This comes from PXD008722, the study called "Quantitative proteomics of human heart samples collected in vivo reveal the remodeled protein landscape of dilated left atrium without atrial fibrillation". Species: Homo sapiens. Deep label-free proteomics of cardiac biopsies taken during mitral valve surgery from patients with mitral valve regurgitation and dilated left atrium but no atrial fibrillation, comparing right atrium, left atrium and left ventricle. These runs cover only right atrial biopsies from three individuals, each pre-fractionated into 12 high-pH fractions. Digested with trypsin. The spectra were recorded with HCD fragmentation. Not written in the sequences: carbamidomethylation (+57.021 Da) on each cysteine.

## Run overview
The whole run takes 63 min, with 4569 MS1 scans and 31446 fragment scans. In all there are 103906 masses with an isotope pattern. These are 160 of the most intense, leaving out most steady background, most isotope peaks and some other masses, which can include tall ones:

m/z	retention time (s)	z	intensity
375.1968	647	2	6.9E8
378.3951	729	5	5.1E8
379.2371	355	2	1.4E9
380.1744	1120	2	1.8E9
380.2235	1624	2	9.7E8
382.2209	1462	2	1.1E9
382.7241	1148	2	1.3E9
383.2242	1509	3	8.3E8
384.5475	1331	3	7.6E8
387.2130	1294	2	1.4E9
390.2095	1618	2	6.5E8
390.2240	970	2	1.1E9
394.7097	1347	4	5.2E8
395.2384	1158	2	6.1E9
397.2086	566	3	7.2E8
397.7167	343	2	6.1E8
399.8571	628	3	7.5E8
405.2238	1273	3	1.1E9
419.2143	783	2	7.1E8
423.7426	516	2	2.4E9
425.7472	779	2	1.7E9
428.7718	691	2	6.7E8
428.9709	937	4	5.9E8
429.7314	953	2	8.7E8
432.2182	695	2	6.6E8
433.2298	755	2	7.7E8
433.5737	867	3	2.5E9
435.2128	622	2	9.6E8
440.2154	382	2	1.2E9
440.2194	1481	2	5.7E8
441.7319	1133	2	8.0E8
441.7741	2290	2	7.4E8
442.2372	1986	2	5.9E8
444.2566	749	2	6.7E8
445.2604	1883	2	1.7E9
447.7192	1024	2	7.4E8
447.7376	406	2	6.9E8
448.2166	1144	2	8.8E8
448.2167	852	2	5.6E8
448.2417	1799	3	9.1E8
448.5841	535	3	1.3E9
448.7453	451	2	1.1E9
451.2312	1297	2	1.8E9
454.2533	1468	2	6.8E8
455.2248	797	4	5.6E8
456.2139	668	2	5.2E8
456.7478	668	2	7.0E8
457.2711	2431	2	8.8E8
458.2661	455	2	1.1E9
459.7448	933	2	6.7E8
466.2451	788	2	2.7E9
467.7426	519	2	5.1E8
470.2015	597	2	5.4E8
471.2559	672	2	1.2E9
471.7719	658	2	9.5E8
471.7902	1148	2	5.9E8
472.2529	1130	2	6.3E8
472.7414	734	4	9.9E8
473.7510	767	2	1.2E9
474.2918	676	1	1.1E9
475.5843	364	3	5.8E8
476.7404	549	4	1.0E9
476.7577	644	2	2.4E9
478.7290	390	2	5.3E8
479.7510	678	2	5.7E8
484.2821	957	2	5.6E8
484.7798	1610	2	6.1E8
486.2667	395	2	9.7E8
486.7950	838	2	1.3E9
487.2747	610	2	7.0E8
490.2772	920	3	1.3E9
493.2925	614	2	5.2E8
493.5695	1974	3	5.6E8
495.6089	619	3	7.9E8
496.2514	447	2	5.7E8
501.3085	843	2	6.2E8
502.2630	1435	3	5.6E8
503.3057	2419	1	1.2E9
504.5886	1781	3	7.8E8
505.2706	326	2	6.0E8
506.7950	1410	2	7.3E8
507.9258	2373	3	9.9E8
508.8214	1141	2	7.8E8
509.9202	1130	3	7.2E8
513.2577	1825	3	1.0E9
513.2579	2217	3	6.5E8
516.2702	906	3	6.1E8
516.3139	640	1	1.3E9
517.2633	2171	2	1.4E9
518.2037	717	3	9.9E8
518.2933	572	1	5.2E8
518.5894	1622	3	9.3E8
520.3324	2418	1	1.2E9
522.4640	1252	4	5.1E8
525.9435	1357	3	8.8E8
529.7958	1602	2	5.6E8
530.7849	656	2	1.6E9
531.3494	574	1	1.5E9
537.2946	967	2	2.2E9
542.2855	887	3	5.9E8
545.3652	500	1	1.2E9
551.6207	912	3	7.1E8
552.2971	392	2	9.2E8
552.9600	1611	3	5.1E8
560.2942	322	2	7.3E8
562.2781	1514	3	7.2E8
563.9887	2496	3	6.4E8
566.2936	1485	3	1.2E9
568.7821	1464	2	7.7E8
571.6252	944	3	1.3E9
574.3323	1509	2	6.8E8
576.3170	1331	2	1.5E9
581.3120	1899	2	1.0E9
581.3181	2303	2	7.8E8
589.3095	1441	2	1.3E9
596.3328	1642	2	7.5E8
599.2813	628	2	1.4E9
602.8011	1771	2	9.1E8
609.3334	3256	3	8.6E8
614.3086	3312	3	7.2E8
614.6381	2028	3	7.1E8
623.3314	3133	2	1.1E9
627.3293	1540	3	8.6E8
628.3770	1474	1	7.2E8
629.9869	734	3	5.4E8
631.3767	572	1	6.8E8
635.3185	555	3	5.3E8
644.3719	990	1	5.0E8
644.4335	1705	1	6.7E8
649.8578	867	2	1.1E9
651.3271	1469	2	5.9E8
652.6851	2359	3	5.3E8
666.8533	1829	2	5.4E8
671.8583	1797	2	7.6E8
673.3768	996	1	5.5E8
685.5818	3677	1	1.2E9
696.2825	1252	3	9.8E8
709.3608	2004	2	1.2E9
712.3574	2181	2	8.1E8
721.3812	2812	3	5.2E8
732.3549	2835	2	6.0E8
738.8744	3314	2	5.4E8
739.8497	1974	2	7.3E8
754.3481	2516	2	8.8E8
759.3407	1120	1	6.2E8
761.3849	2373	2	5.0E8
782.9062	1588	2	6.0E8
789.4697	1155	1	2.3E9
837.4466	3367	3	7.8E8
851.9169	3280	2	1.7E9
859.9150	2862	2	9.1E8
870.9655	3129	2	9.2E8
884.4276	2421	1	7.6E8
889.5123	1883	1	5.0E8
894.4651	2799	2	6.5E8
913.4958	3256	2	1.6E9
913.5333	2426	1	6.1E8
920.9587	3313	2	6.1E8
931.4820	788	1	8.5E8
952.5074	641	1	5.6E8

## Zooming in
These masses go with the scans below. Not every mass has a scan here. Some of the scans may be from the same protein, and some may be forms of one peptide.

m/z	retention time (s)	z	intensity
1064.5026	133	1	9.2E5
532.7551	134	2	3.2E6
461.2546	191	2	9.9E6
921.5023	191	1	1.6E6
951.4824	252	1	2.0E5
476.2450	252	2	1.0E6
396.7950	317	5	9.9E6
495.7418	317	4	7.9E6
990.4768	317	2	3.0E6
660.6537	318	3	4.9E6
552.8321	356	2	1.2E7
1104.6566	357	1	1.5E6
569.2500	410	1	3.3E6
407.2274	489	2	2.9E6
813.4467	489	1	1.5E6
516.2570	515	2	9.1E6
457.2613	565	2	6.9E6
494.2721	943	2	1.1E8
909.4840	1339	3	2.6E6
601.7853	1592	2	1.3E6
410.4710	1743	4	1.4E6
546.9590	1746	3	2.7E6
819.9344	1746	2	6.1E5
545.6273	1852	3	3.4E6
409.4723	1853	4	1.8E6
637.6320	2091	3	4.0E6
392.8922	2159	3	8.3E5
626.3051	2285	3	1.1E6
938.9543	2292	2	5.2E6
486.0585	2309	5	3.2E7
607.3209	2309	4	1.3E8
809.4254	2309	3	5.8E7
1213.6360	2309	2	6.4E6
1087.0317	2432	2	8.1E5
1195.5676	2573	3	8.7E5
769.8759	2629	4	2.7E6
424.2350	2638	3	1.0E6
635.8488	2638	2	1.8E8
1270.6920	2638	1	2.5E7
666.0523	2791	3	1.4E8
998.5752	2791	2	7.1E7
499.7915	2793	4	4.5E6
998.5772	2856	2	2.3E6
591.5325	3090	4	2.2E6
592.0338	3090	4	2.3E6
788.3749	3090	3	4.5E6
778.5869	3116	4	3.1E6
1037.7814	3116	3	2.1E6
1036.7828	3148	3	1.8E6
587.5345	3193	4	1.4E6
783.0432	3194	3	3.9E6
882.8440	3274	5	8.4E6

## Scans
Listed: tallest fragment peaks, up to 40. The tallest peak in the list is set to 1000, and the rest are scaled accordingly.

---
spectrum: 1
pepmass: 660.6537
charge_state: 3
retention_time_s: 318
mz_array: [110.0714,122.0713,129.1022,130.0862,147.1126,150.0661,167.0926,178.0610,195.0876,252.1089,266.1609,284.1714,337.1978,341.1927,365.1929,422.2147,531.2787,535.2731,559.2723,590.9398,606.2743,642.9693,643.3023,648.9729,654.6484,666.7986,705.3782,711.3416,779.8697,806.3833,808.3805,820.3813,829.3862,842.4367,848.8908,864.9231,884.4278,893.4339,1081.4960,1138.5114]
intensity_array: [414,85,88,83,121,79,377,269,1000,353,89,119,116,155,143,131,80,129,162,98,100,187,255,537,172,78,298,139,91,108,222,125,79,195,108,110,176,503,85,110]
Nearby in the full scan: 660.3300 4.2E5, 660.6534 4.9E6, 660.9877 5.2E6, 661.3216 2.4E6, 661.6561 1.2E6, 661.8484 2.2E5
Rank 1: GHGLGHGHEQQHGLGHGHK
How sure: 99%
Annotated peaks: 110.07 is Imm-H, 129.10 is y1-H2O, 130.09 is y1-NH3, 147.11 is y1, 167.09 is a2, 195.09 is b2, 252.11 is b3, 266.16 is y2-H2O, 284.17 is y2, 337.20 is a4, 341.19 is y3, 365.19 is b4, 422.21 is b5, 531.28 is a6, 535.27 is y5, 559.27 is b6, 654.65 is parent-H2O+++, 666.80 is b13++, 705.38 is y7, 711.34 is y13++, 779.87 is y14++, 808.38 is y15++, 820.38 is b16++, 842.44 is y8, 848.89 is b17++, 864.92 is y16++, 884.43 is y17-H2O++, 893.43 is y17++, 1138.51 is b11

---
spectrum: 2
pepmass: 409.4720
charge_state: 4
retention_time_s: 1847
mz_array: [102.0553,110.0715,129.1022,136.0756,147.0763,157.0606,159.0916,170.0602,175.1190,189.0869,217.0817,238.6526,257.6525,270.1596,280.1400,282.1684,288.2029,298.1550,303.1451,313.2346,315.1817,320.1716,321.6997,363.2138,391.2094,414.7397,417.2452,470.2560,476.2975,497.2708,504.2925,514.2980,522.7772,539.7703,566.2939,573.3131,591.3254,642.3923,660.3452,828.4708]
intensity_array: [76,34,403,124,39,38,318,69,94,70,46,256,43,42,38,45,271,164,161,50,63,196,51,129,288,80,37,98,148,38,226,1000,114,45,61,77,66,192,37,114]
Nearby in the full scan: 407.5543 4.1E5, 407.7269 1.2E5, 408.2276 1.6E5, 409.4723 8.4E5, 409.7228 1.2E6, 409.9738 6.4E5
Rank 1: YRALSSEWKPEIR
How sure: 99%
Annotated peaks: 102.06 is Imm-E, 136.08 is Imm-Y, 159.09 is Imm-W, 175.12 is y1, 189.09 is int SE-CO, 217.08 is int SE, 257.65 is y4++, 288.20 is y2, 303.15 is b2-NH3, 315.18 is int WK, 320.17 is b2, 321.70 is y5++, 363.21 is a3, 391.21 is b3, 414.74 is y6++, 417.25 is y3, 470.26 is y7-H2O++, 476.30 is a4, 497.27 is y4-NH3, 504.29 is b4, 514.30 is y4, 522.78 is y8++, 566.29 is y9++, 573.31 is b5-H2O, 591.33 is b5, 642.39 is y5, 660.35 is b6-H2O, 828.47 is y6

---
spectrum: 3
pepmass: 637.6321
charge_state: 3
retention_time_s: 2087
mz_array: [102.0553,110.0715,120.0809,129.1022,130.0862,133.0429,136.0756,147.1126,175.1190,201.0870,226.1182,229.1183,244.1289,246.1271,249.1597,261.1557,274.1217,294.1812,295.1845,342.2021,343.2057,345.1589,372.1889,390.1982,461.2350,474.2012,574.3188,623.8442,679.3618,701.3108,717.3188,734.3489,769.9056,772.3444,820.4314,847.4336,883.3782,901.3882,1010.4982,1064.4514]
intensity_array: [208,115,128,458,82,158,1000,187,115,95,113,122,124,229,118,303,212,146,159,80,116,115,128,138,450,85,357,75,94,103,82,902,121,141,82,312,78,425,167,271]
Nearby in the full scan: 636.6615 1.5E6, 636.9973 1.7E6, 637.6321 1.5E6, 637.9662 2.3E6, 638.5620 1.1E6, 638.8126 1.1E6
Rank 1: VDKNDEAEYICIAENK
How sure: 99%
Annotated peaks: 102.06 is Imm-E, 129.10 is y1-H2O, 130.09 is y1-NH3, 133.04 is Imm-C(cam), 136.08 is Imm-Y, 147.11 is y1, 201.09 is int EA, 244.13 is y2-NH3, 246.13 is int IC-CO, 261.16 is y2, 274.12 is int IC, 345.16 is int CIA, 372.19 is y3-H2O, 390.20 is y3, 461.24 is y4, 474.20 is int CIAE, 574.32 is y5, 701.31 is b6, 717.32 is y6-NH3, 734.35 is y6, 772.34 is b7, 847.43 is y7, 883.38 is b8-H2O, 901.39 is b8, 1010.50 is y8, 1064.45 is b9

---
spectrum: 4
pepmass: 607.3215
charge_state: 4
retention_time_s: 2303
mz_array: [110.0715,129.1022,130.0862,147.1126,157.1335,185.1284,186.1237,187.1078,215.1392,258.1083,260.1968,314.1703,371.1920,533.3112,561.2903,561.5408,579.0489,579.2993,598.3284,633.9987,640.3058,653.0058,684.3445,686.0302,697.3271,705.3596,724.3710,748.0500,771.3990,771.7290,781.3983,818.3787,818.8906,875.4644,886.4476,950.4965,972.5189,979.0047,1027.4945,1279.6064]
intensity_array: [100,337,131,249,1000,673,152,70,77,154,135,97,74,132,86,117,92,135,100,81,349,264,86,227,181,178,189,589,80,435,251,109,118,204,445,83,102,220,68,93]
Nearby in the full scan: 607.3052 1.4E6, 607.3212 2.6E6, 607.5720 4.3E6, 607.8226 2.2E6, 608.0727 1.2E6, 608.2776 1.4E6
Rank 1: LAADVGKGAAQREFHGLGDCIIK
How sure: 99%
Annotated peaks: 110.07 is Imm-H, 129.10 is y1-H2O, 130.09 is y1-NH3, 147.11 is y1, 157.13 is a2, 185.13 is b2, 186.12 is int GK, 258.11 is int AAD, 260.20 is y2, 371.19 is b4, 533.31 is y4, 561.29 is y21++++, 561.54 is y21++++ isotope, 579.05 is y22++++, 579.30 is y22++++ isotope, 634.00 is y17+++, 653.01 is y18+++, 686.03 is y19+++, 705.36 is y6, 724.37 is y20+++, 748.05 is y21+++, 771.73 is y22+++, 875.46 is y8, 886.45 is y16++, 950.50 is y17++, 979.00 is y18++, 1027.49 is b20++

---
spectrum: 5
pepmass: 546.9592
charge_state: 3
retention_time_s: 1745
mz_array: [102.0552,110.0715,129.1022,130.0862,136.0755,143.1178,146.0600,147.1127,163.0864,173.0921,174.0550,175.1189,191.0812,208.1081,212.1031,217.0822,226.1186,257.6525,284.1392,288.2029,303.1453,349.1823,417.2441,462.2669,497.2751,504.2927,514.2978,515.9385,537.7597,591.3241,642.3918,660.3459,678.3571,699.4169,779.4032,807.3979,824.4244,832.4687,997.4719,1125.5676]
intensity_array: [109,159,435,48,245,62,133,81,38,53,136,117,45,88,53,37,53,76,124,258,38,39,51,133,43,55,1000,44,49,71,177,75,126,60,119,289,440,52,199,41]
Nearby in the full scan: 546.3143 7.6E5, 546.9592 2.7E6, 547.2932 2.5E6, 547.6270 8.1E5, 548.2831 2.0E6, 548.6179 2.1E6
Relative to scan 2, this peptide measures about 4.00 Da heavier. Shared peaks include that scan's b4, b5, y1, y2, y3, y4, y4++ and y5. Moved by the same mass: scan 2's y6 to 832.47.
Rank 1: YRALSSEW(+3.99)KPEIR
How sure: 90%
Annotated peaks: 102.06 is Imm-E, 136.08 is Imm-Y, 175.12 is y1, 217.08 is int SE, 257.65 is y4++, 288.20 is y2, 303.15 is b2-NH3, 417.24 is y3, 497.28 is y4-NH3, 504.29 is b4, 514.30 is y4, 591.32 is b5, 642.39 is y5, 660.35 is y11++, 678.36 is b6, 779.40 is a7, 807.40 is b7, 832.47 is y6, 997.47 is b8, 1125.57 is b9

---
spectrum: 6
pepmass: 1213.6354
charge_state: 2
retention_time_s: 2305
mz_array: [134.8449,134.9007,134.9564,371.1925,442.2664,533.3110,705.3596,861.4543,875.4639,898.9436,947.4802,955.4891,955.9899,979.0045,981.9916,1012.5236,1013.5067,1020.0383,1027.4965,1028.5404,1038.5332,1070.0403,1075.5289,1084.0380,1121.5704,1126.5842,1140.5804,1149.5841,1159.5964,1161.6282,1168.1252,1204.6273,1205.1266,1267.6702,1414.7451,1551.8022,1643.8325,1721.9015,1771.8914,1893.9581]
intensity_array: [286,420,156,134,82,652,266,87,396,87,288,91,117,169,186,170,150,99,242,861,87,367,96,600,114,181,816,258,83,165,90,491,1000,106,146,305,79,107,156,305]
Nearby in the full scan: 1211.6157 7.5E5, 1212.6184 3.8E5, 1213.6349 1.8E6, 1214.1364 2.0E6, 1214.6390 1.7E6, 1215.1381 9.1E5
Same neutral mass as scan 4, at another charge and at about the same time. Recurring here: that scan's b4, b20++, y4, y6, y8 and y18++.
Rank 1: LAADVGKGAAQREFHGLGDCIIK
How sure: 99%
Annotated peaks: 371.19 is b4, 533.31 is y4, 705.36 is y6, 861.45 is b17++, 875.46 is y8, 947.48 is b19++, 979.00 is y18++, 1012.52 is y9, 1027.50 is b20++, 1028.54 is y19++, 1075.53 is b21-NH3++, 1084.04 is b21++, 1121.57 is y21++, 1140.58 is b22++, 1159.60 is y10, 1204.63 is parent-H2O++, 1205.13 is parent-NH3++, 1267.67 is b13, 1414.75 is b14, 1551.80 is b15, 1643.83 is y14, 1721.90 is b17, 1771.89 is y16, 1893.96 is b19

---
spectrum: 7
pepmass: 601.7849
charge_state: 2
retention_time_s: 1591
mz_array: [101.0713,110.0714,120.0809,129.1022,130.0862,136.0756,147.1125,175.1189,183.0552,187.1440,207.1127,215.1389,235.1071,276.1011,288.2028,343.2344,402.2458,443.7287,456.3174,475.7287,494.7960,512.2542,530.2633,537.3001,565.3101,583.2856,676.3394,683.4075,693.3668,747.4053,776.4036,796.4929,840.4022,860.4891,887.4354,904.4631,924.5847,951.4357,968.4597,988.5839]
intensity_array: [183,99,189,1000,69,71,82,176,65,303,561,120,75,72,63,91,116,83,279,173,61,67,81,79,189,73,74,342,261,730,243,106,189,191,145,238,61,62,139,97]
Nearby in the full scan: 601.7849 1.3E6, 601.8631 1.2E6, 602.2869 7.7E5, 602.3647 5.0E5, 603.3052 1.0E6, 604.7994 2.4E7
Rank 1: SFQM(+15.99)QYNLR
How sure: 99%
Annotated peaks: 101.07 is Imm-Q, 120.08 is Imm-F, 136.08 is Imm-Y, 175.12 is y1, 207.11 is a2, 235.11 is b2, 288.20 is y2, 402.25 is y3, 565.31 is y4, 676.34 is y5-NH3, 693.37 is y5, 776.40 is y6-CH4SO, 840.40 is y6, 904.46 is y7-CH4SO, 951.44 is y7-NH3, 968.46 is y7
Likely co-fragmented peptide: TLKIPAM(+15.99)TIAK [z=2] - 147.11 is y1, 215.14 is b2, 343.23 is b3, 456.32 is b4, 747.41 is y7, 860.49 is y8, 988.58 is y9

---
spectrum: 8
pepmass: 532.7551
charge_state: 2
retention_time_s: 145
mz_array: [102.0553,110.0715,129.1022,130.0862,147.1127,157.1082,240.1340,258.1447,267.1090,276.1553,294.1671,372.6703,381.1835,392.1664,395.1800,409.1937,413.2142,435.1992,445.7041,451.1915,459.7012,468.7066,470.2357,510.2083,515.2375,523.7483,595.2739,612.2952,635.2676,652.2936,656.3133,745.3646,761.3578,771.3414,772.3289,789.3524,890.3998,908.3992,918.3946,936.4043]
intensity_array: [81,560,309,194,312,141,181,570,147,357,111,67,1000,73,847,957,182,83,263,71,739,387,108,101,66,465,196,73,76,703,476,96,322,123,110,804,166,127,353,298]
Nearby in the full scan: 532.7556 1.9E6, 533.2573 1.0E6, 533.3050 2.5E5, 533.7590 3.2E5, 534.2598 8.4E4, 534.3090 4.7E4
Rank 1: RHDWGHEK
How sure: 99%
Annotated peaks: 102.06 is Imm-E, 110.07 is Imm-H, 129.10 is y1-H2O, 130.09 is y1-NH3, 147.11 is y1, 258.14 is y2-H2O, 267.11 is int HE, 276.16 is y2, 294.17 is b2, 392.17 is b3-NH3, 395.18 is b6++, 409.19 is b3, 413.21 is y3, 451.19 is b7-NH3++, 459.70 is b7++, 470.24 is y4, 510.21 is int WGHE, 523.75 is parent-H2O++, 595.27 is b4, 635.27 is b5-NH3, 652.29 is b5, 656.31 is y5, 761.36 is a6, 771.34 is y6, 772.33 is b6-NH3, 789.35 is b6, 890.40 is a7, 908.40 is y7, 918.39 is b7

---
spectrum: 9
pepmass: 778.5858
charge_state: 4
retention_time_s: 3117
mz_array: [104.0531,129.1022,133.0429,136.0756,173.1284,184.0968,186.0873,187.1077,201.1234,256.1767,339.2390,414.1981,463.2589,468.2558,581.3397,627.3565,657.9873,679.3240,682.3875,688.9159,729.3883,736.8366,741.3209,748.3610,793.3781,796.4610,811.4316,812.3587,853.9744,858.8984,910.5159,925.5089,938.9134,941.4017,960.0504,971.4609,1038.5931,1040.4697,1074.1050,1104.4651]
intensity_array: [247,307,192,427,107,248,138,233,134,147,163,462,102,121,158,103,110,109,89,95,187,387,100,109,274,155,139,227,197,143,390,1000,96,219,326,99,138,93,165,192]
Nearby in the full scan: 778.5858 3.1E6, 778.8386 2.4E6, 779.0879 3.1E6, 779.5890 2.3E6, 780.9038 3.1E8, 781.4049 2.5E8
Rank 1: RVPDITECKEEDIMCMYEAEM(+15.99)QW(+3.99)K
How sure: 85%
Could also be: something else [15%]
Annotated peaks: 104.05 is Imm-M, 129.10 is y1-H2O, 133.04 is Imm-C(cam), 136.08 is Imm-Y, 256.18 is b2, 468.26 is b4, 581.34 is b5, 679.32 is b11++, 682.39 is b6, 736.84 is b12++, 741.32 is y5, 748.36 is y6-CH4SO, 793.38 is b13++, 811.43 is b7, 812.36 is y6, 858.90 is b14++, 938.91 is b15++, 941.40 is y7, 971.46 is b8, 1040.47 is y8-CH4SO, 1104.47 is y8

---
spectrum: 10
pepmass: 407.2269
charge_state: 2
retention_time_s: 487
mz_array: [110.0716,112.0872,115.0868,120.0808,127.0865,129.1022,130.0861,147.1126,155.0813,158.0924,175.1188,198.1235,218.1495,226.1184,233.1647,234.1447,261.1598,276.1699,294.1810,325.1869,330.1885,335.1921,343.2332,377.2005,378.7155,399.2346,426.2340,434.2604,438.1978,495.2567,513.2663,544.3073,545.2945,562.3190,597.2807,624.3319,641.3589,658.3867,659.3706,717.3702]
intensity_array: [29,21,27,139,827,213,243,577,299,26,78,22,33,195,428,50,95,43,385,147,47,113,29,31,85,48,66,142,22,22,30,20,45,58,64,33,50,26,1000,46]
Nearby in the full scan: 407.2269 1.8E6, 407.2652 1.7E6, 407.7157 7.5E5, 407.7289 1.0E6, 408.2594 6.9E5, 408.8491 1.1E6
Rank 1: GPPQVTSK
How sure: 99%
Annotated peaks: 127.09 is a2, 129.10 is y1-H2O, 130.09 is y1-NH3, 147.11 is y1, 155.08 is b2, 198.12 is int PQ-CO, 226.12 is int PQ, 234.14 is y2, 325.19 is int PQV, 330.19 is y6++, 335.19 is y3, 378.72 is y7++, 426.23 is int PQVT, 434.26 is y4, 513.27 is int PQVTS, 544.31 is y5-H2O, 545.29 is y5-NH3, 562.32 is y5, 641.36 is y6-H2O, 659.37 is y6

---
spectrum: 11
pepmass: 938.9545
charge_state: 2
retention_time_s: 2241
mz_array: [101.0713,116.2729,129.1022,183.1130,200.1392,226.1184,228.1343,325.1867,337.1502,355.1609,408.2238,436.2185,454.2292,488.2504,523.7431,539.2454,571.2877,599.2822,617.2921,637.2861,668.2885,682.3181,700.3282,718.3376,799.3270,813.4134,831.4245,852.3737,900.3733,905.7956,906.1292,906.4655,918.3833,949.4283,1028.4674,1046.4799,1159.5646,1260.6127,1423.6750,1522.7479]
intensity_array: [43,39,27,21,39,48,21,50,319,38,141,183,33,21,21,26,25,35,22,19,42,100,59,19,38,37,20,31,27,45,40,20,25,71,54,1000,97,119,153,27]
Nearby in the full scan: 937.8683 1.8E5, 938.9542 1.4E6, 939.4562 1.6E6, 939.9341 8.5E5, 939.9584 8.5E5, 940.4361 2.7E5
Rank 1: EPQVYTLPPSQEEMTK
How sure: 99%
Annotated peaks: 101.07 is Imm-Q, 129.10 is y1-H2O, 200.14 is int QV-CO, 226.12 is int PQ, 228.13 is int QV, 325.19 is int PQV, 337.15 is b3-H2O, 355.16 is b3, 436.22 is b4-H2O, 454.23 is b4, 488.25 is int PQVY, 523.74 is y9++, 539.25 is int PPSQE, 599.28 is b5-H2O, 617.29 is b5, 637.29 is y5, 668.29 is int PPSQEE, 700.33 is b6-H2O, 718.34 is b6, 813.41 is b7-H2O, 831.42 is b7, 852.37 is y7, 949.43 is y8, 1028.47 is y9-H2O, 1046.48 is y9, 1159.56 is y10, 1260.61 is y11, 1423.68 is y12, 1522.75 is y13

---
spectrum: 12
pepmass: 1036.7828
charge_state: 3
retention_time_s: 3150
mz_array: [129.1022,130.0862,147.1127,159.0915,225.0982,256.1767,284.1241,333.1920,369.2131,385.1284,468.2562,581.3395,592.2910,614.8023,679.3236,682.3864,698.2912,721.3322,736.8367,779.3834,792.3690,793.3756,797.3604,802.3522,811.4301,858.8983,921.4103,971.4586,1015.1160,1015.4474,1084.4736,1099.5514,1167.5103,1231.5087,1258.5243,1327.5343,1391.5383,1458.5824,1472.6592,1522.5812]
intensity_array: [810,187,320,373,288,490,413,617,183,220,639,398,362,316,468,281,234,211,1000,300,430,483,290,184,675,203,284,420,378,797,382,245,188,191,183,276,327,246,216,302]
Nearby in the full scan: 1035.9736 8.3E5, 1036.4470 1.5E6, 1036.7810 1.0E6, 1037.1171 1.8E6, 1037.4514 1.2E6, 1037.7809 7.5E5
Rank 1: RVPDITECKEEDIMCM(+15.99)YEAEMQWK selected as M+1
How sure: 99%
Annotated peaks: 129.10 is y1-H2O, 130.09 is y1-NH3, 147.11 is y1, 159.09 is Imm-W, 256.18 is b2, 333.19 is y2, 468.26 is b4, 581.34 is b5, 592.29 is y4, 614.80 is b10++, 679.32 is b11++, 682.39 is b6, 721.33 is y5, 736.84 is b12++, 792.37 is y6, 793.38 is b13++, 811.43 is b7, 858.90 is b14++, 921.41 is y7, 971.46 is b8, 1015.12 is parent-CH4SO+++, 1015.45 is parent-CH4SO+++ isotope, 1084.47 is y8, 1099.55 is b9, 1167.51 is y9-CH4SO, 1231.51 is y9, 1258.52 is b20++, 1327.53 is y10-CH4SO, 1391.54 is y10, 1458.58 is y11-CH4SO, 1472.66 is b12, 1522.58 is y11

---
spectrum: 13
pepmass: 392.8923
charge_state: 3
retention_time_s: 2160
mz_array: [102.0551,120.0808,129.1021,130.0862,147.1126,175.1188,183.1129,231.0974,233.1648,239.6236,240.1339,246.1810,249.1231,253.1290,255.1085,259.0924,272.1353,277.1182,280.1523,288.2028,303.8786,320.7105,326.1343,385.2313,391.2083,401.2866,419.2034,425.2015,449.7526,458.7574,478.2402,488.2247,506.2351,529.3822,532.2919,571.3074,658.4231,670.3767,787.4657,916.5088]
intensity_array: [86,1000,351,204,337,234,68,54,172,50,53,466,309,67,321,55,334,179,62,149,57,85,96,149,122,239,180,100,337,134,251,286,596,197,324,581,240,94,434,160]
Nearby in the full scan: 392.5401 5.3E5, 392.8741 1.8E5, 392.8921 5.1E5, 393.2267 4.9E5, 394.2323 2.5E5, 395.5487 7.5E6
Rank 1: LFEEEKLLR
How sure: 99%
Annotated peaks: 102.06 is Imm-E, 120.08 is Imm-F, 175.12 is y1, 231.10 is int EE-CO, 233.16 is a2, 249.12 is int FE-CO, 259.09 is int EE, 277.12 is int FE, 288.20 is y2, 320.71 is y5-H2O++, 385.23 is y6-H2O++, 401.29 is y3, 449.75 is y7-H2O++, 458.76 is y7++, 529.38 is y4, 532.29 is y8++, 658.42 is y5, 787.47 is y6, 916.51 is y7

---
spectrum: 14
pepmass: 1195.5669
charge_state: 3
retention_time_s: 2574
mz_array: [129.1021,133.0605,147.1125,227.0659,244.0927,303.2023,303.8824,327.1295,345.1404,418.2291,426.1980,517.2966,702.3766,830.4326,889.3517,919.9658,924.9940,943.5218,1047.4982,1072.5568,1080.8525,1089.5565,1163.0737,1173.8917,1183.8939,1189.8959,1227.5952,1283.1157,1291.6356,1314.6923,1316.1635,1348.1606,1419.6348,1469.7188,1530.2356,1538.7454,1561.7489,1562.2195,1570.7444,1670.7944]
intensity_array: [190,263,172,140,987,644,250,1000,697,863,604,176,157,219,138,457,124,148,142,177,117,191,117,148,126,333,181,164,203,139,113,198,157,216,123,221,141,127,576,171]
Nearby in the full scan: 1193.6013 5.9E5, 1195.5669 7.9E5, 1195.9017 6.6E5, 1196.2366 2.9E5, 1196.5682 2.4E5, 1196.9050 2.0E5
Rank 1: not identified

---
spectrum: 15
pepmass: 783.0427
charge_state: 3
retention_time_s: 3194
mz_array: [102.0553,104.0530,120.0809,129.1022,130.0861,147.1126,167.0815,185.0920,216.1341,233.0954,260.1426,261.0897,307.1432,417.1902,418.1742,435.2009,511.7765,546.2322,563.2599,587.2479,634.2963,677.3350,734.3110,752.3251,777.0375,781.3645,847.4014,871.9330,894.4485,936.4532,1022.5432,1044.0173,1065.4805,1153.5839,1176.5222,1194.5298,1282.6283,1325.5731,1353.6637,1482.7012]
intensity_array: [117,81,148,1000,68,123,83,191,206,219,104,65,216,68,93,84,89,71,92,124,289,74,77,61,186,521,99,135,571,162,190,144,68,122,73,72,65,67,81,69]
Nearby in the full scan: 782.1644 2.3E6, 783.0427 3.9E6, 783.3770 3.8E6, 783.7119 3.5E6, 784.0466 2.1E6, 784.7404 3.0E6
Rank 1: EMSKEFIEAEMKLFAQQCK
How sure: 99%
Annotated peaks: 102.06 is a1, 104.05 is Imm-M, 120.08 is Imm-F, 129.10 is y1-H2O, 130.09 is y1-NH3, 147.11 is y1, 216.13 is int SK, 233.10 is a2, 260.14 is int MK, 261.09 is b2, 307.14 is y2, 417.19 is y3-H2O, 418.17 is y3-NH3, 435.20 is y3, 511.78 is y8++, 546.23 is y4-NH3, 563.26 is y4, 587.25 is b5-H2O, 634.30 is y5, 677.34 is y11++, 734.31 is b6-H2O, 752.33 is b6, 777.04 is parent-H2O+++, 781.36 is y6, 847.40 is b7-H2O, 871.93 is y14++, 894.45 is y7, 936.45 is y15++, 1022.54 is y8, 1044.02 is y17++, 1065.48 is b9, 1153.58 is y9, 1176.52 is b10-H2O, 1194.53 is b10, 1282.63 is y10, 1325.57 is b11, 1353.66 is y11, 1482.70 is y12

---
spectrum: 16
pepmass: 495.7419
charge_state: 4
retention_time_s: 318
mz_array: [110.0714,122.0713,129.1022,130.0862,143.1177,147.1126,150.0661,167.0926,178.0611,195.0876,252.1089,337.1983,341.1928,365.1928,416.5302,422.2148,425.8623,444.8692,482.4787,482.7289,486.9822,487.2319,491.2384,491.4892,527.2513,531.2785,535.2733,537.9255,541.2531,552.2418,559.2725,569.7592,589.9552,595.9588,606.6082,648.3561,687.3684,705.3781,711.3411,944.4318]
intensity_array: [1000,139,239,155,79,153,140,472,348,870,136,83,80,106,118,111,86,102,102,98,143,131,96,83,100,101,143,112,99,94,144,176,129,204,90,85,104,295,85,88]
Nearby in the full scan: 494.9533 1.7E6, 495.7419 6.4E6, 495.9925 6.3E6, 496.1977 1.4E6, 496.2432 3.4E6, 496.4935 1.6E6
Same neutral mass as scan 1, in a different charge state and at about the same time. Shared peaks include scan 1's b4, b5, b6, y1, y3, y5, y7 and y13++.
Rank 1: GHGLGHGHEQQHGLGHGHK
How sure: 99%
Annotated peaks: 110.07 is Imm-H, 129.10 is y1-H2O, 130.09 is y1-NH3, 147.11 is y1, 167.09 is a2, 195.09 is b2, 252.11 is b3, 337.20 is a4, 341.19 is y3, 365.19 is b4, 422.21 is b5, 425.86 is b12+++, 444.87 is b13+++, 491.24 is parent-H2O++++, 491.49 is parent-NH3++++, 531.28 is a6, 535.27 is y5, 559.27 is b6, 569.76 is b11++, 595.96 is y17+++, 648.36 is y6, 705.38 is y7, 711.34 is y13++

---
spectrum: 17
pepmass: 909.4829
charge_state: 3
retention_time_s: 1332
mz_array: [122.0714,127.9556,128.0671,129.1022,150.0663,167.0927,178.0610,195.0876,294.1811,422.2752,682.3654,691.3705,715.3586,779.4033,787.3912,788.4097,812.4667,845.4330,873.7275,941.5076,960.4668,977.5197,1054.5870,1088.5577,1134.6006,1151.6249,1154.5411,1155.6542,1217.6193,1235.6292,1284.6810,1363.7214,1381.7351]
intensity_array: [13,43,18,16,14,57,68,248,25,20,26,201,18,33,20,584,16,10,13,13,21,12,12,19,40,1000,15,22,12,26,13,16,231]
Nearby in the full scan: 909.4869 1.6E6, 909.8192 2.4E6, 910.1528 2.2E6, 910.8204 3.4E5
Rank 1: unknown

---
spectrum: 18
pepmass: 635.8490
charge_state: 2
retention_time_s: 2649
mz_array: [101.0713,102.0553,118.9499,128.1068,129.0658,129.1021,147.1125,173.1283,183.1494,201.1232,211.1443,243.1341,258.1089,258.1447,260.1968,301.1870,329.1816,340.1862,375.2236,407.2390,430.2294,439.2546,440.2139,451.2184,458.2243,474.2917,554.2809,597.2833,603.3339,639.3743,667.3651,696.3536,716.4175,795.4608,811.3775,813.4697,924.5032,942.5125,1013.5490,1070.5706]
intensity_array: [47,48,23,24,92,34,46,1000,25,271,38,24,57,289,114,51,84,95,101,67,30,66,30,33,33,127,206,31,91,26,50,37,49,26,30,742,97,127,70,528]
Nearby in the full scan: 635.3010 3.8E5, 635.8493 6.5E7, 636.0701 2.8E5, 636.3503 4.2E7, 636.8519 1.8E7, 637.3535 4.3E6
Rank 1: SLGAEPLEVDLK
How sure: 99%
Annotated peaks: 101.07 is int GA-CO, 102.06 is Imm-E, 129.07 is int GA, 129.10 is y1-H2O, 147.11 is y1, 173.13 is a2, 183.15 is int PL-CO, 201.12 is b2, 211.14 is int PL, 243.13 is int LE, 258.11 is int GAE, 258.14 is b3, 260.20 is y2, 301.19 is a4, 329.18 is b4, 340.19 is int EPL, 375.22 is y3, 407.24 is y7++, 430.23 is a5, 439.25 is int PLEV, 440.21 is b5-H2O, 458.22 is b5, 474.29 is y4, 554.28 is int PLEVD, 603.33 is y5, 667.37 is int PLEVDL, 716.42 is y6, 795.46 is y7-H2O, 813.47 is y7, 924.50 is y8-H2O, 942.51 is y8, 1013.55 is y9, 1070.57 is y10

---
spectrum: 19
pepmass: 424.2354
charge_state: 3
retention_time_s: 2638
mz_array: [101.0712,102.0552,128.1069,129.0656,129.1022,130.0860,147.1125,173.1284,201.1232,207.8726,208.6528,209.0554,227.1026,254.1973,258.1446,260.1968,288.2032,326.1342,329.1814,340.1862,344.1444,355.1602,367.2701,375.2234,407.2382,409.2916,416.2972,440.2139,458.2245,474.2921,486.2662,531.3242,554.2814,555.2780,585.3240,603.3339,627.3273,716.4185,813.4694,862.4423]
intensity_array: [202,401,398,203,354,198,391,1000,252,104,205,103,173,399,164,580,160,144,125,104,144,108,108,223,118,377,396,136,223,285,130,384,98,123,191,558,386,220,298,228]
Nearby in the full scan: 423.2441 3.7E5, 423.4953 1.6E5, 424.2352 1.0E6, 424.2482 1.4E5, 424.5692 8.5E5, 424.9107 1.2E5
The same neutral mass as scan 18, at another charge and at about the same time. The peaks in common include scan 18's y1, y2, y3, y4, y5, y6, y7 and y7++.
Rank 1: SLGAEPLEVDLK
How sure: 99%
Annotated peaks: 101.07 is int GA-CO, 102.06 is Imm-E, 129.07 is int GA, 129.10 is y1-H2O, 130.09 is y1-NH3, 147.11 is y1, 173.13 is a2, 201.12 is b2, 227.10 is int EP, 258.14 is b3, 260.20 is y2, 326.13 is int EVD-H2O, 329.18 is b4, 340.19 is int EPL, 344.14 is int EVD, 355.16 is int GAEP, 375.22 is y3, 407.24 is y7++, 440.21 is b5-H2O, 458.22 is b5, 474.29 is y4, 554.28 is int PLEVD, 555.28 is b6, 585.32 is y5-H2O, 603.33 is y5, 716.42 is y6, 813.47 is y7

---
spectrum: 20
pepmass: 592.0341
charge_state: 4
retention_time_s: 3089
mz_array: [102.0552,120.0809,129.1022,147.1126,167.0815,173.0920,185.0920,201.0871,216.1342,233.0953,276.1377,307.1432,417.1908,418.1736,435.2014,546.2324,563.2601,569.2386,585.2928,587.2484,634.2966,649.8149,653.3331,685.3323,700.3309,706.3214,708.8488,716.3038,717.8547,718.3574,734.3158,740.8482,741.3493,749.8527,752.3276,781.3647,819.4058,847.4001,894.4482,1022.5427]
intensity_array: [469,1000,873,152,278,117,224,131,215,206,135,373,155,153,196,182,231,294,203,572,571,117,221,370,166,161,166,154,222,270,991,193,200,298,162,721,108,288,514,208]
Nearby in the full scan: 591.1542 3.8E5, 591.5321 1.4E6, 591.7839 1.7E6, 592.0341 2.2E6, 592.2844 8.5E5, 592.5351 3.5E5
Rank 1: EMSKEFIEAEM(+15.99)KLFAQQCK selected as M+2
How sure: 99%
Annotated peaks: 102.06 is a1, 120.08 is Imm-F, 129.10 is y1-H2O, 147.11 is y1, 173.09 is int EA-CO, 201.09 is int EA, 216.13 is int SK, 233.10 is a2, 276.14 is int M(+15.99)K, 307.14 is y2, 417.19 is y3-H2O, 418.17 is y3-NH3, 435.20 is y3, 546.23 is y4-NH3, 563.26 is y4, 585.29 is y9++, 587.25 is b5-H2O, 634.30 is y5, 649.81 is y10++, 653.33 is y11-CH4SO++, 685.33 is y11++, 717.85 is y12-CH4SO++, 718.36 is y12-CH4SO++ isotope, 734.32 is b6-H2O, 740.85 is y12-H2O++, 741.35 is y12-H2O++ isotope, 749.85 is y12++, 752.33 is b6, 781.36 is y6, 847.40 is b7-H2O, 894.45 is y7, 1022.54 is y8

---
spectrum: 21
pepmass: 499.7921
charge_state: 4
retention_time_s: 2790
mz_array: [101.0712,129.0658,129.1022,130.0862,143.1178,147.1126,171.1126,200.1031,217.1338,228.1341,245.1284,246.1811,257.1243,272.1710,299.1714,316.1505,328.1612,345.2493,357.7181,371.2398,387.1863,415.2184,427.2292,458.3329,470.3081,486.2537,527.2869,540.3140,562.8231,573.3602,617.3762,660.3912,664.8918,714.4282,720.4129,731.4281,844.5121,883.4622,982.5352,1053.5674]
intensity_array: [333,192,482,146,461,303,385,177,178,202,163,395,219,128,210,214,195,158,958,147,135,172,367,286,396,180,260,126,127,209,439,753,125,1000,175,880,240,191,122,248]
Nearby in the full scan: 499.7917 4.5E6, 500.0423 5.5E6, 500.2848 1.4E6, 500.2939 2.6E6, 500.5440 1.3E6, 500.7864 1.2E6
Rank 1: VAGAQIQGAKEVLASDLVVK
How sure: 99%
Annotated peaks: 101.07 is Imm-Q, 129.07 is int AG, 129.10 is y1-H2O, 130.09 is y1-NH3, 143.12 is a2, 147.11 is y1, 171.11 is b2, 200.10 is int AQ, 228.13 is b3, 246.18 is y2, 257.12 is int GAQ, 299.17 is b4, 316.15 is int SDL, 328.16 is int AGAQ, 345.25 is y3, 387.19 is int LASD, 415.22 is int SDLV, 427.23 is b5, 458.33 is y4, 527.29 is b11++, 540.31 is b6, 573.36 is y5, 660.39 is y6, 664.89 is y13++, 720.41 is y14-NH3++, 731.43 is y7, 844.51 is y8, 1053.57 is b11

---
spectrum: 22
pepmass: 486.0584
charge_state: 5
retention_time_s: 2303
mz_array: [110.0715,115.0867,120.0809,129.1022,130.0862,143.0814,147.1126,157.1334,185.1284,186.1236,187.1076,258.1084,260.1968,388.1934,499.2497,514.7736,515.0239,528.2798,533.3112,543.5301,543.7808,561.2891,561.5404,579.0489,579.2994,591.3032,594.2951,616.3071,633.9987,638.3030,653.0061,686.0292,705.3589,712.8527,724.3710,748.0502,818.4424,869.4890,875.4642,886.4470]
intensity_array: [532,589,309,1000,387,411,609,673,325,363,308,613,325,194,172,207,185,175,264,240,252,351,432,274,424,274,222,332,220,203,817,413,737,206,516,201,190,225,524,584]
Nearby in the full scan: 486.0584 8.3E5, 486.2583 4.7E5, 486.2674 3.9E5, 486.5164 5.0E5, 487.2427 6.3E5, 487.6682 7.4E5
The same neutral mass as scan 6, in a different charge state and at about the same time. Recurring here: scan 6's y4, y6 and y8.
Rank 1: LAADVGKGAAQREFHGLGDCIIK
How sure: 99%
Annotated peaks: 110.07 is Imm-H, 115.09 is int AA-CO, 120.08 is Imm-F, 129.10 is y1-H2O, 130.09 is y1-NH3, 143.08 is int AA, 147.11 is y1, 157.13 is a2, 185.13 is b2, 186.12 is int GK, 258.11 is int AAD, 260.20 is y2, 533.31 is y4, 591.30 is y16+++, 634.00 is y17+++, 653.01 is y18+++, 686.03 is y19+++, 705.36 is y6, 724.37 is y20+++, 748.05 is y21+++, 818.44 is y7, 875.46 is y8, 886.45 is y16++

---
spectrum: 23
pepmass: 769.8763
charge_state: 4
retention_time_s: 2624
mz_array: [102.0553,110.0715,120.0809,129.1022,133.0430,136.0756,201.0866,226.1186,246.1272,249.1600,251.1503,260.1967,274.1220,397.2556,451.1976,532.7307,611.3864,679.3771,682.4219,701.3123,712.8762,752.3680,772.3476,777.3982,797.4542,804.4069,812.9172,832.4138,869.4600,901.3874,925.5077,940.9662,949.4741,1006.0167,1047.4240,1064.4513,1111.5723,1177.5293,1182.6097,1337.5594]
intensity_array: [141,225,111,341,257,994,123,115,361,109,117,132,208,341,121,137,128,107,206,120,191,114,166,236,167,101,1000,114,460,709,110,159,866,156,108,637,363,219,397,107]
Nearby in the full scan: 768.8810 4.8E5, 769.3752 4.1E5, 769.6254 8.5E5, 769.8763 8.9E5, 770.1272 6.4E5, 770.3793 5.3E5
Rank 1: VDKNDEAEYICIAENKAGEQDATIHLK selected as M+2
How sure: 99%
Annotated peaks: 102.06 is Imm-E, 110.07 is Imm-H, 129.10 is y1-H2O, 133.04 is Imm-C(cam), 136.08 is Imm-Y, 201.09 is int EA, 246.13 is int IC-CO, 251.15 is int IH, 260.20 is y2, 274.12 is int IC, 397.26 is y3, 451.20 is b8++, 532.73 is b9++, 611.39 is y5, 682.42 is y6, 701.31 is b6, 712.88 is y13++, 772.35 is b7, 777.40 is y14++, 797.45 is y7, 804.41 is y15-NH3++, 812.92 is y15++, 869.46 is y16++, 901.39 is b8, 925.51 is y8, 940.97 is y17-NH3++, 949.47 is y17++, 1006.02 is y18++, 1047.42 is b9-NH3, 1064.45 is b9, 1111.57 is y10, 1177.53 is b10, 1182.61 is y11, 1337.56 is b11

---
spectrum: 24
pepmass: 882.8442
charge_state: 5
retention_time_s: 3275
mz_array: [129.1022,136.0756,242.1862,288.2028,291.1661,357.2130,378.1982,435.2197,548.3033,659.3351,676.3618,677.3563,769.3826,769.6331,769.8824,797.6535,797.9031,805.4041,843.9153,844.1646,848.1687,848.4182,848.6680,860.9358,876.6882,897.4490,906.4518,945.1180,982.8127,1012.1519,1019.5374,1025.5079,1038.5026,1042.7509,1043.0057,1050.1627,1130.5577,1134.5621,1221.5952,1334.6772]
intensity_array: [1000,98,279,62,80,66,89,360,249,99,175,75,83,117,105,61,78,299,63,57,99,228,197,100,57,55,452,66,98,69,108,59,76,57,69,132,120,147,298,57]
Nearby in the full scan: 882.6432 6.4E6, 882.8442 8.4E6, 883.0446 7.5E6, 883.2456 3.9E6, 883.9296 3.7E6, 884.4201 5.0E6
Rank 1: unknown

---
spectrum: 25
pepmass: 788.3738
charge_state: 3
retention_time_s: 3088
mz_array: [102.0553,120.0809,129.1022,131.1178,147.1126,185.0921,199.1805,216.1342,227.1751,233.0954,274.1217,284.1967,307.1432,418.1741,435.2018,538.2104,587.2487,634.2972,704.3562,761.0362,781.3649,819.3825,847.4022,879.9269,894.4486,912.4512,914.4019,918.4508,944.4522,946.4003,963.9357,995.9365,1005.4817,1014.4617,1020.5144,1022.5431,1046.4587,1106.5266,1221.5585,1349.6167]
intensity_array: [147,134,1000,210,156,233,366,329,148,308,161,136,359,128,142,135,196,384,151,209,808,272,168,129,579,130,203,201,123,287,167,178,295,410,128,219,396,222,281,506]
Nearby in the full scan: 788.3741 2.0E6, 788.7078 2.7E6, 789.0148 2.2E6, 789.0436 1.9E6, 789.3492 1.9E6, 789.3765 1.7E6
Compared with scan 15, the neutral mass is about 15.99 Da heavier. Recurring here: that scan's y1, y2, y3, y5, y6, y7 and y8. Moved by the same mass, divided by the ion's charge: scan 15's y14++ to 879.93, y15++ to 944.45.
Rank 1: EMSKEFIEAEM(+15.99)KLFAQQCK
How sure: 99%
Annotated peaks: 102.06 is a1, 120.08 is Imm-F, 129.10 is y1-H2O, 147.11 is y1, 233.10 is a2, 307.14 is y2, 418.17 is y3-NH3, 435.20 is y3, 587.25 is b5-H2O, 634.30 is y5, 781.36 is y6, 847.40 is b7-H2O, 879.93 is y14++, 894.45 is y7, 912.45 is y15-CH4SO++, 944.45 is y15++, 1022.54 is y8

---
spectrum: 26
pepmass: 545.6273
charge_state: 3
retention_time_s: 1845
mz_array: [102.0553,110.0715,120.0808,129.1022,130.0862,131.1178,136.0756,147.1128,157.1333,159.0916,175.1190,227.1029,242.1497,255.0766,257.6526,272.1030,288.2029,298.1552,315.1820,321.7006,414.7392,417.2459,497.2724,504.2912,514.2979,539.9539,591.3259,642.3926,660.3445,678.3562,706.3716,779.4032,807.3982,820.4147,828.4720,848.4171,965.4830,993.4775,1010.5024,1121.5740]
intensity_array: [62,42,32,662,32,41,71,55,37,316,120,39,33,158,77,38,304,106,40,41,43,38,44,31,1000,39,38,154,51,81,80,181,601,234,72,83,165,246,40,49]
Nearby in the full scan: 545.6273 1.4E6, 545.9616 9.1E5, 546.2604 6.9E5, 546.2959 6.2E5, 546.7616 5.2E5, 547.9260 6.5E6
Same neutral mass as scan 2, in a different charge state and at about the same time. Shared peaks include scan 2's y2, y3, y4, y4++, y5, y5++, y6 and y6++.
Rank 1: YRALSSEWKPEIR
How sure: 99%
Annotated peaks: 102.06 is Imm-E, 136.08 is Imm-Y, 159.09 is Imm-W, 175.12 is y1, 227.10 is int PE, 257.65 is y4++, 288.20 is y2, 315.18 is int WK, 321.70 is y5++, 414.74 is y6++, 417.25 is y3, 497.27 is y4-NH3, 504.29 is b4, 514.30 is y4, 539.95 is parent-NH3+++, 591.33 is b5, 642.39 is y5, 660.34 is b6-H2O, 678.36 is b6, 779.40 is a7, 807.40 is b7, 828.47 is y6, 965.48 is a8, 993.48 is b8, 1121.57 is b9

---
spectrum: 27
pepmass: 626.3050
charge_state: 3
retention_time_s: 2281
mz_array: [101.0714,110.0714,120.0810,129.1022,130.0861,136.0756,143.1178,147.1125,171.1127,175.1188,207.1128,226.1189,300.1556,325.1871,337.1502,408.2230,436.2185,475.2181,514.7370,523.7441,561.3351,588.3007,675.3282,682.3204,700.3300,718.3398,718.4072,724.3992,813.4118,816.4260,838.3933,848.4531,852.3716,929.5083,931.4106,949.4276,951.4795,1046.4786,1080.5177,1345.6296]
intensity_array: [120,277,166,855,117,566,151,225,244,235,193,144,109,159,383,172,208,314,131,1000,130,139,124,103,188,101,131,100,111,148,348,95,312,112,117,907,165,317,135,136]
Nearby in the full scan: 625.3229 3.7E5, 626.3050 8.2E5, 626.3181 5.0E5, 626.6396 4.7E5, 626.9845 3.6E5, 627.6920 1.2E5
The same neutral mass as scan 11, in a different charge state. The peaks in common include that scan's b6, y7, y8, y9 and y9++.
Rank 1: EPQVYTLPPSQEEMTK
How sure: 90%
Annotated peaks: 101.07 is Imm-Q, 129.10 is y1-H2O, 130.09 is y1-NH3, 136.08 is Imm-Y, 147.11 is y1, 226.12 is int PQ, 325.19 is int PQV, 337.15 is b3-H2O, 436.22 is b4-H2O, 475.22 is y8++, 514.74 is y9-H2O++, 523.74 is y9++, 700.33 is b6-H2O, 718.34 is b6, 813.41 is b7-H2O, 852.37 is y7, 931.41 is y8-H2O, 949.43 is y8, 1046.48 is y9

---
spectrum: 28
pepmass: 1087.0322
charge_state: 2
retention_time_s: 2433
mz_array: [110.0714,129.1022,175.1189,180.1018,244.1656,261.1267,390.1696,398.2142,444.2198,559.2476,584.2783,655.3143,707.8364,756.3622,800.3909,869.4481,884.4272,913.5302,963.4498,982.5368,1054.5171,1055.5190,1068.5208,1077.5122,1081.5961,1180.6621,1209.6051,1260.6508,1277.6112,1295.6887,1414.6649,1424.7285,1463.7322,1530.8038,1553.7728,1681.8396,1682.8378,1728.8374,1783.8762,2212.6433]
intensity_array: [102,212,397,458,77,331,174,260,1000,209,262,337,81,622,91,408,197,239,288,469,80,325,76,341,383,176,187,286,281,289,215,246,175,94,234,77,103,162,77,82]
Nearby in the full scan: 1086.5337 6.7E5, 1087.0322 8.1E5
Rank 1: LM(+15.99)ETQEEDVVLLTAGEHNK selected as M+1
How sure: 99%
Annotated peaks: 110.07 is Imm-H, 129.10 is y1-H2O, 261.13 is b2, 390.17 is b3, 398.21 is y3, 584.28 is y5, 655.31 is y6, 756.36 is y7, 869.45 is y8, 982.54 is y9, 1077.51 is parent-H2O++, 1081.60 is y10, 1180.66 is y11, 1295.69 is y12, 1424.73 is y13, 1553.77 is y14, 1681.84 is y15, 1682.84 is y15 isotope

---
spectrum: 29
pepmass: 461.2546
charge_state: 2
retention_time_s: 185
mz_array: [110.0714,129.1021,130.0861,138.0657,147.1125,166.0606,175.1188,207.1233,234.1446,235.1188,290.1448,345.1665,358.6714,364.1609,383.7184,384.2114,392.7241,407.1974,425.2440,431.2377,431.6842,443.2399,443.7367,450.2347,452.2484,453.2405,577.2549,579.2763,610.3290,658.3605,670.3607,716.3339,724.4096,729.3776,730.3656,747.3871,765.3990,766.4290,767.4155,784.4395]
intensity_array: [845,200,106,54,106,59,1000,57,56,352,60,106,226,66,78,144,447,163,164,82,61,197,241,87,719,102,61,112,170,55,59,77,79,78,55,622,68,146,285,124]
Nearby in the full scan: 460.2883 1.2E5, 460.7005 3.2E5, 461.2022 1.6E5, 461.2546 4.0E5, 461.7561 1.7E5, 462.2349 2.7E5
Rank 1: HPQRLDR
How sure: 95%
Annotated peaks: 110.07 is Imm-H, 175.12 is y1, 207.12 is a2, 235.12 is b2, 290.14 is y2, 345.17 is b3-H2O, 383.72 is y6-H2O++, 384.21 is y6-NH3++, 392.72 is y6++, 452.25 is parent-H2O++, 610.33 is int PQRLD, 670.36 is y5-NH3, 729.38 is b6-H2O, 730.37 is b6-NH3, 747.39 is b6, 766.43 is y6-H2O, 767.42 is y6-NH3, 784.44 is y6

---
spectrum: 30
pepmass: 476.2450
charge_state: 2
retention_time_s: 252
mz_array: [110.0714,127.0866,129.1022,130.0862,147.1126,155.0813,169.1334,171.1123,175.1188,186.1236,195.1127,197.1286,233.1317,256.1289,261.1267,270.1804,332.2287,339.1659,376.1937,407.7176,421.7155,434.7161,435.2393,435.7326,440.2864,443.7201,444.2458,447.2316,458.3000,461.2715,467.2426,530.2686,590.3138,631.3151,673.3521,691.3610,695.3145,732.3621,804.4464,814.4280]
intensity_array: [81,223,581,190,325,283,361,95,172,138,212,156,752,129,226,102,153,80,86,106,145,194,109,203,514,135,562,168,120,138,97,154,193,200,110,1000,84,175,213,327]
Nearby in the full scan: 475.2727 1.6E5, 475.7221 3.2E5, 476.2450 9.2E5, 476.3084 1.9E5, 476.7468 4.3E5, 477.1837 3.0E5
Rank 1: M(+15.99)LTEQ(+0.98)GKK
How sure: 98%
Annotated peaks: 129.10 is y1-H2O, 130.09 is y1-NH3, 147.11 is y1, 186.12 is int GK, 197.13 is b2-CH4SO, 233.13 is a2, 261.13 is b2, 332.23 is y3, 444.25 is y4-NH3, 461.27 is y4, 467.24 is parent-H2O++, 590.31 is y5, 673.35 is y6-H2O, 691.36 is y6, 804.45 is y7

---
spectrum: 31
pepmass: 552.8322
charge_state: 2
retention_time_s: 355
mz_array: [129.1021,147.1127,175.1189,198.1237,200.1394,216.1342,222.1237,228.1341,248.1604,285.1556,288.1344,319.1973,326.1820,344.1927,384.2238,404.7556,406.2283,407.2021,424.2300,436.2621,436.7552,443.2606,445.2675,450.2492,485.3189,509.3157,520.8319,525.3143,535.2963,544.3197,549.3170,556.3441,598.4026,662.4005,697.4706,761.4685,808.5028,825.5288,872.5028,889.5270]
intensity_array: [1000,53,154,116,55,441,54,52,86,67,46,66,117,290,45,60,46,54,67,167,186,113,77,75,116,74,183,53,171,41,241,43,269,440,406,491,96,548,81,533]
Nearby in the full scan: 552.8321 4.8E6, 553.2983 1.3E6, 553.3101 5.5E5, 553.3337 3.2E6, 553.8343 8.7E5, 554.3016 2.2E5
Rank 1: SKQVIVM(+15.99)KR
How sure: 99%
Annotated peaks: 175.12 is y1, 198.12 is b2-H2O, 200.14 is int QV-CO, 216.13 is b2, 228.13 is int QV, 326.18 is b3-H2O, 344.19 is b3, 436.76 is y7-NH3++, 443.26 is b4, 445.27 is y7++, 450.25 is y3, 485.32 is y4-CH4SO, 509.32 is y8++, 520.83 is parent-CH4SO++, 544.32 is parent-NH3++, 549.32 is y4, 556.34 is b5, 598.40 is y5-CH4SO, 662.40 is y5, 697.47 is y6-CH4SO, 761.47 is y6, 825.53 is y7-CH4SO, 872.50 is y7-NH3, 889.53 is y7

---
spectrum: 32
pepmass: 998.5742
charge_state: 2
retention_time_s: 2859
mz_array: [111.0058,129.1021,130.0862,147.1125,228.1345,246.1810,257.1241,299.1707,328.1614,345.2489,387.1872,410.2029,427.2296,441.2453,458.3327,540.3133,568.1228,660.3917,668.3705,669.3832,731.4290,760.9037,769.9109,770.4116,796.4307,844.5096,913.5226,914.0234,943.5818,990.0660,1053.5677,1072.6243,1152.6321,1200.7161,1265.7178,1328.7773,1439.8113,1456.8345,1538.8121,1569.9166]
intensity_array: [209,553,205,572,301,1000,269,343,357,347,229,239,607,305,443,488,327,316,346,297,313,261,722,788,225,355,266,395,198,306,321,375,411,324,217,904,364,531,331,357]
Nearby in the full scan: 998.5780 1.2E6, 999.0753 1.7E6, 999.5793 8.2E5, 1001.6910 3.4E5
The same neutral mass as scan 21, in a different charge state. Shared peaks include scan 21's b11, y1, y2, y3, y4, y6, y7 and y8.
Rank 1: VAGAQIQGAKEVLASDLVVK
How sure: 99%
Annotated peaks: 129.10 is y1-H2O, 130.09 is y1-NH3, 147.11 is y1, 228.13 is b3, 246.18 is y2, 257.12 is int GAQ, 299.17 is b4, 328.16 is int AGAQ, 345.25 is y3, 387.19 is int LASD, 410.20 is b5-NH3, 427.23 is b5, 441.25 is int AQIQ, 458.33 is y4, 540.31 is b6, 660.39 is y6, 668.37 is b7, 731.43 is y7, 760.90 is b16-H2O++, 769.91 is b16++, 770.41 is b16++ isotope, 796.43 is b9, 844.51 is y8, 913.52 is y18++, 914.02 is y18++ isotope, 943.58 is y9, 990.07 is parent-NH3++, 1053.57 is b11, 1072.62 is y10, 1152.63 is b12, 1200.72 is y11, 1265.72 is b13, 1328.78 is y13, 1439.81 is y14-NH3, 1456.83 is y14, 1538.81 is b16, 1569.92 is y15

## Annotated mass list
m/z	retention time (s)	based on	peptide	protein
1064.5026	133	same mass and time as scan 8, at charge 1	RHDWGHEK	KNG1
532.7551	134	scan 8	RHDWGHEK	KNG1
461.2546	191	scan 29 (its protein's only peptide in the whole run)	HPQRLDR	HSPB2 (rests on one peptide)
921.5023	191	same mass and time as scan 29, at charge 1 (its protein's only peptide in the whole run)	HPQRLDR	HSPB2 (rests on one peptide)
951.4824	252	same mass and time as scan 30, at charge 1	M(+15.99)LTEQ(+0.98)GKK	NNT
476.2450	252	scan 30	M(+15.99)LTEQ(+0.98)GKK	NNT
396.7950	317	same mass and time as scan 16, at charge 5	GHGLGHGHEQQHGLGHGHK	KNG1
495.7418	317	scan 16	GHGLGHGHEQQHGLGHGHK	KNG1
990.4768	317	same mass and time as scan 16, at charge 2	GHGLGHGHEQQHGLGHGHK	KNG1
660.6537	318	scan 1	GHGLGHGHEQQHGLGHGHK	KNG1
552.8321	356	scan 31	SKQVIVM(+15.99)KR	NNT
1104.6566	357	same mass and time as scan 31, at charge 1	SKQVIVM(+15.99)KR	NNT
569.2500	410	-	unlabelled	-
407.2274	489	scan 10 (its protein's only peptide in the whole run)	GPPQVTSK	EXOC8 (rests on one peptide)
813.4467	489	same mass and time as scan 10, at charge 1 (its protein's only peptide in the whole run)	GPPQVTSK	EXOC8 (rests on one peptide)
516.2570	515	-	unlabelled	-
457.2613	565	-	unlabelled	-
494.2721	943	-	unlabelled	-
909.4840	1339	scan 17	unlabelled	-
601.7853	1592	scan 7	SFQM(+15.99)QYNLR	DARS2
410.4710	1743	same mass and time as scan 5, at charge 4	YRALSSEW(+3.99)KPEIR	NCAM1
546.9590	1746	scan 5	YRALSSEW(+3.99)KPEIR	NCAM1
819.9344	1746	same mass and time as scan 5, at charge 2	YRALSSEW(+3.99)KPEIR	NCAM1
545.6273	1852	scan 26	YRALSSEWKPEIR	NCAM1
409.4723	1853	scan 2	YRALSSEWKPEIR	NCAM1
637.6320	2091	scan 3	VDKNDEAEYICIAENK	NCAM1
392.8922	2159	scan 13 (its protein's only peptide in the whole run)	LFEEEKLLR	MRPL9 (rests on one peptide)
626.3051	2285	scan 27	EPQVYTLPPSQEEMTK	IGHG4
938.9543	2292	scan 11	EPQVYTLPPSQEEMTK	IGHG4
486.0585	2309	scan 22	LAADVGKGAAQREFHGLGDCIIK	SLC25A4
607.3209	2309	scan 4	LAADVGKGAAQREFHGLGDCIIK	SLC25A4
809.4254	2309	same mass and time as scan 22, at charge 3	LAADVGKGAAQREFHGLGDCIIK	SLC25A4
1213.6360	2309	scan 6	LAADVGKGAAQREFHGLGDCIIK	SLC25A4
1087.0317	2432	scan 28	LM(+15.99)ETQEEDVVLLTAGEHNK selected as M+1	DARS2
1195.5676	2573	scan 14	unlabelled	-
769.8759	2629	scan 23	VDKNDEAEYICIAENKAGEQDATIHLK selected as M+2	NCAM1
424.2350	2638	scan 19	SLGAEPLEVDLK	NNT
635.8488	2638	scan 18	SLGAEPLEVDLK	NNT
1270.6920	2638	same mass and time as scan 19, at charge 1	SLGAEPLEVDLK	NNT
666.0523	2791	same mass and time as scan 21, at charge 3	VAGAQIQGAKEVLASDLVVK	NNT
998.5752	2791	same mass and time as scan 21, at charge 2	VAGAQIQGAKEVLASDLVVK	NNT
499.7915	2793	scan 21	VAGAQIQGAKEVLASDLVVK	NNT
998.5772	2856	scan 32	VAGAQIQGAKEVLASDLVVK	NNT
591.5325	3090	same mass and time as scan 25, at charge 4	EMSKEFIEAEM(+15.99)KLFAQQCK	NNT
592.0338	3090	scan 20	EMSKEFIEAEM(+15.99)KLFAQQCK selected as M+2	NNT
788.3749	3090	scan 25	EMSKEFIEAEM(+15.99)KLFAQQCK	NNT
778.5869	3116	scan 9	RVPDITECKEEDIMCMYEAEM(+15.99)QW(+3.99)K	NDUFB10
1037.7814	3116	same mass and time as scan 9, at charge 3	RVPDITECKEEDIMCMYEAEM(+15.99)QW(+3.99)K	NDUFB10
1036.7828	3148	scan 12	RVPDITECKEEDIMCM(+15.99)YEAEMQWK selected as M+1	NDUFB10
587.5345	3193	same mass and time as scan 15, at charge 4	EMSKEFIEAEMKLFAQQCK	NNT
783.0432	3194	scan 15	EMSKEFIEAEMKLFAQQCK	NNT
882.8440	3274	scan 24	unlabelled	-

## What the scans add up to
- Scans 1, 8 and 16: 2 peptides of Kininogen-1 (KNG1, P01042). These scans cover residues 428-435 and 458-476 of its 644 residues.
- Scans 2, 3, 5, 23 and 26: 3 peptides of Neural cell adhesion molecule 1 (NCAM1, P13591). These scans cover residues 277-303 and 649-661 of its 858 residues.
- Scans 7 and 28: 2 peptides of Aspartate--tRNA ligase, mitochondrial (DARS2, Q6PI48). These scans cover residues 180-188 and 429-447 of its 645 residues.
- Scans 15, 18, 19, 20, 21, 25, 30, 31 and 32: 5 peptides of NAD(P) transhydrogenase, mitochondrial (NNT, Q13423). These scans cover residues 108-127, 268-279, 291-309, 950-957 and 1035-1043 of its 1086 residues.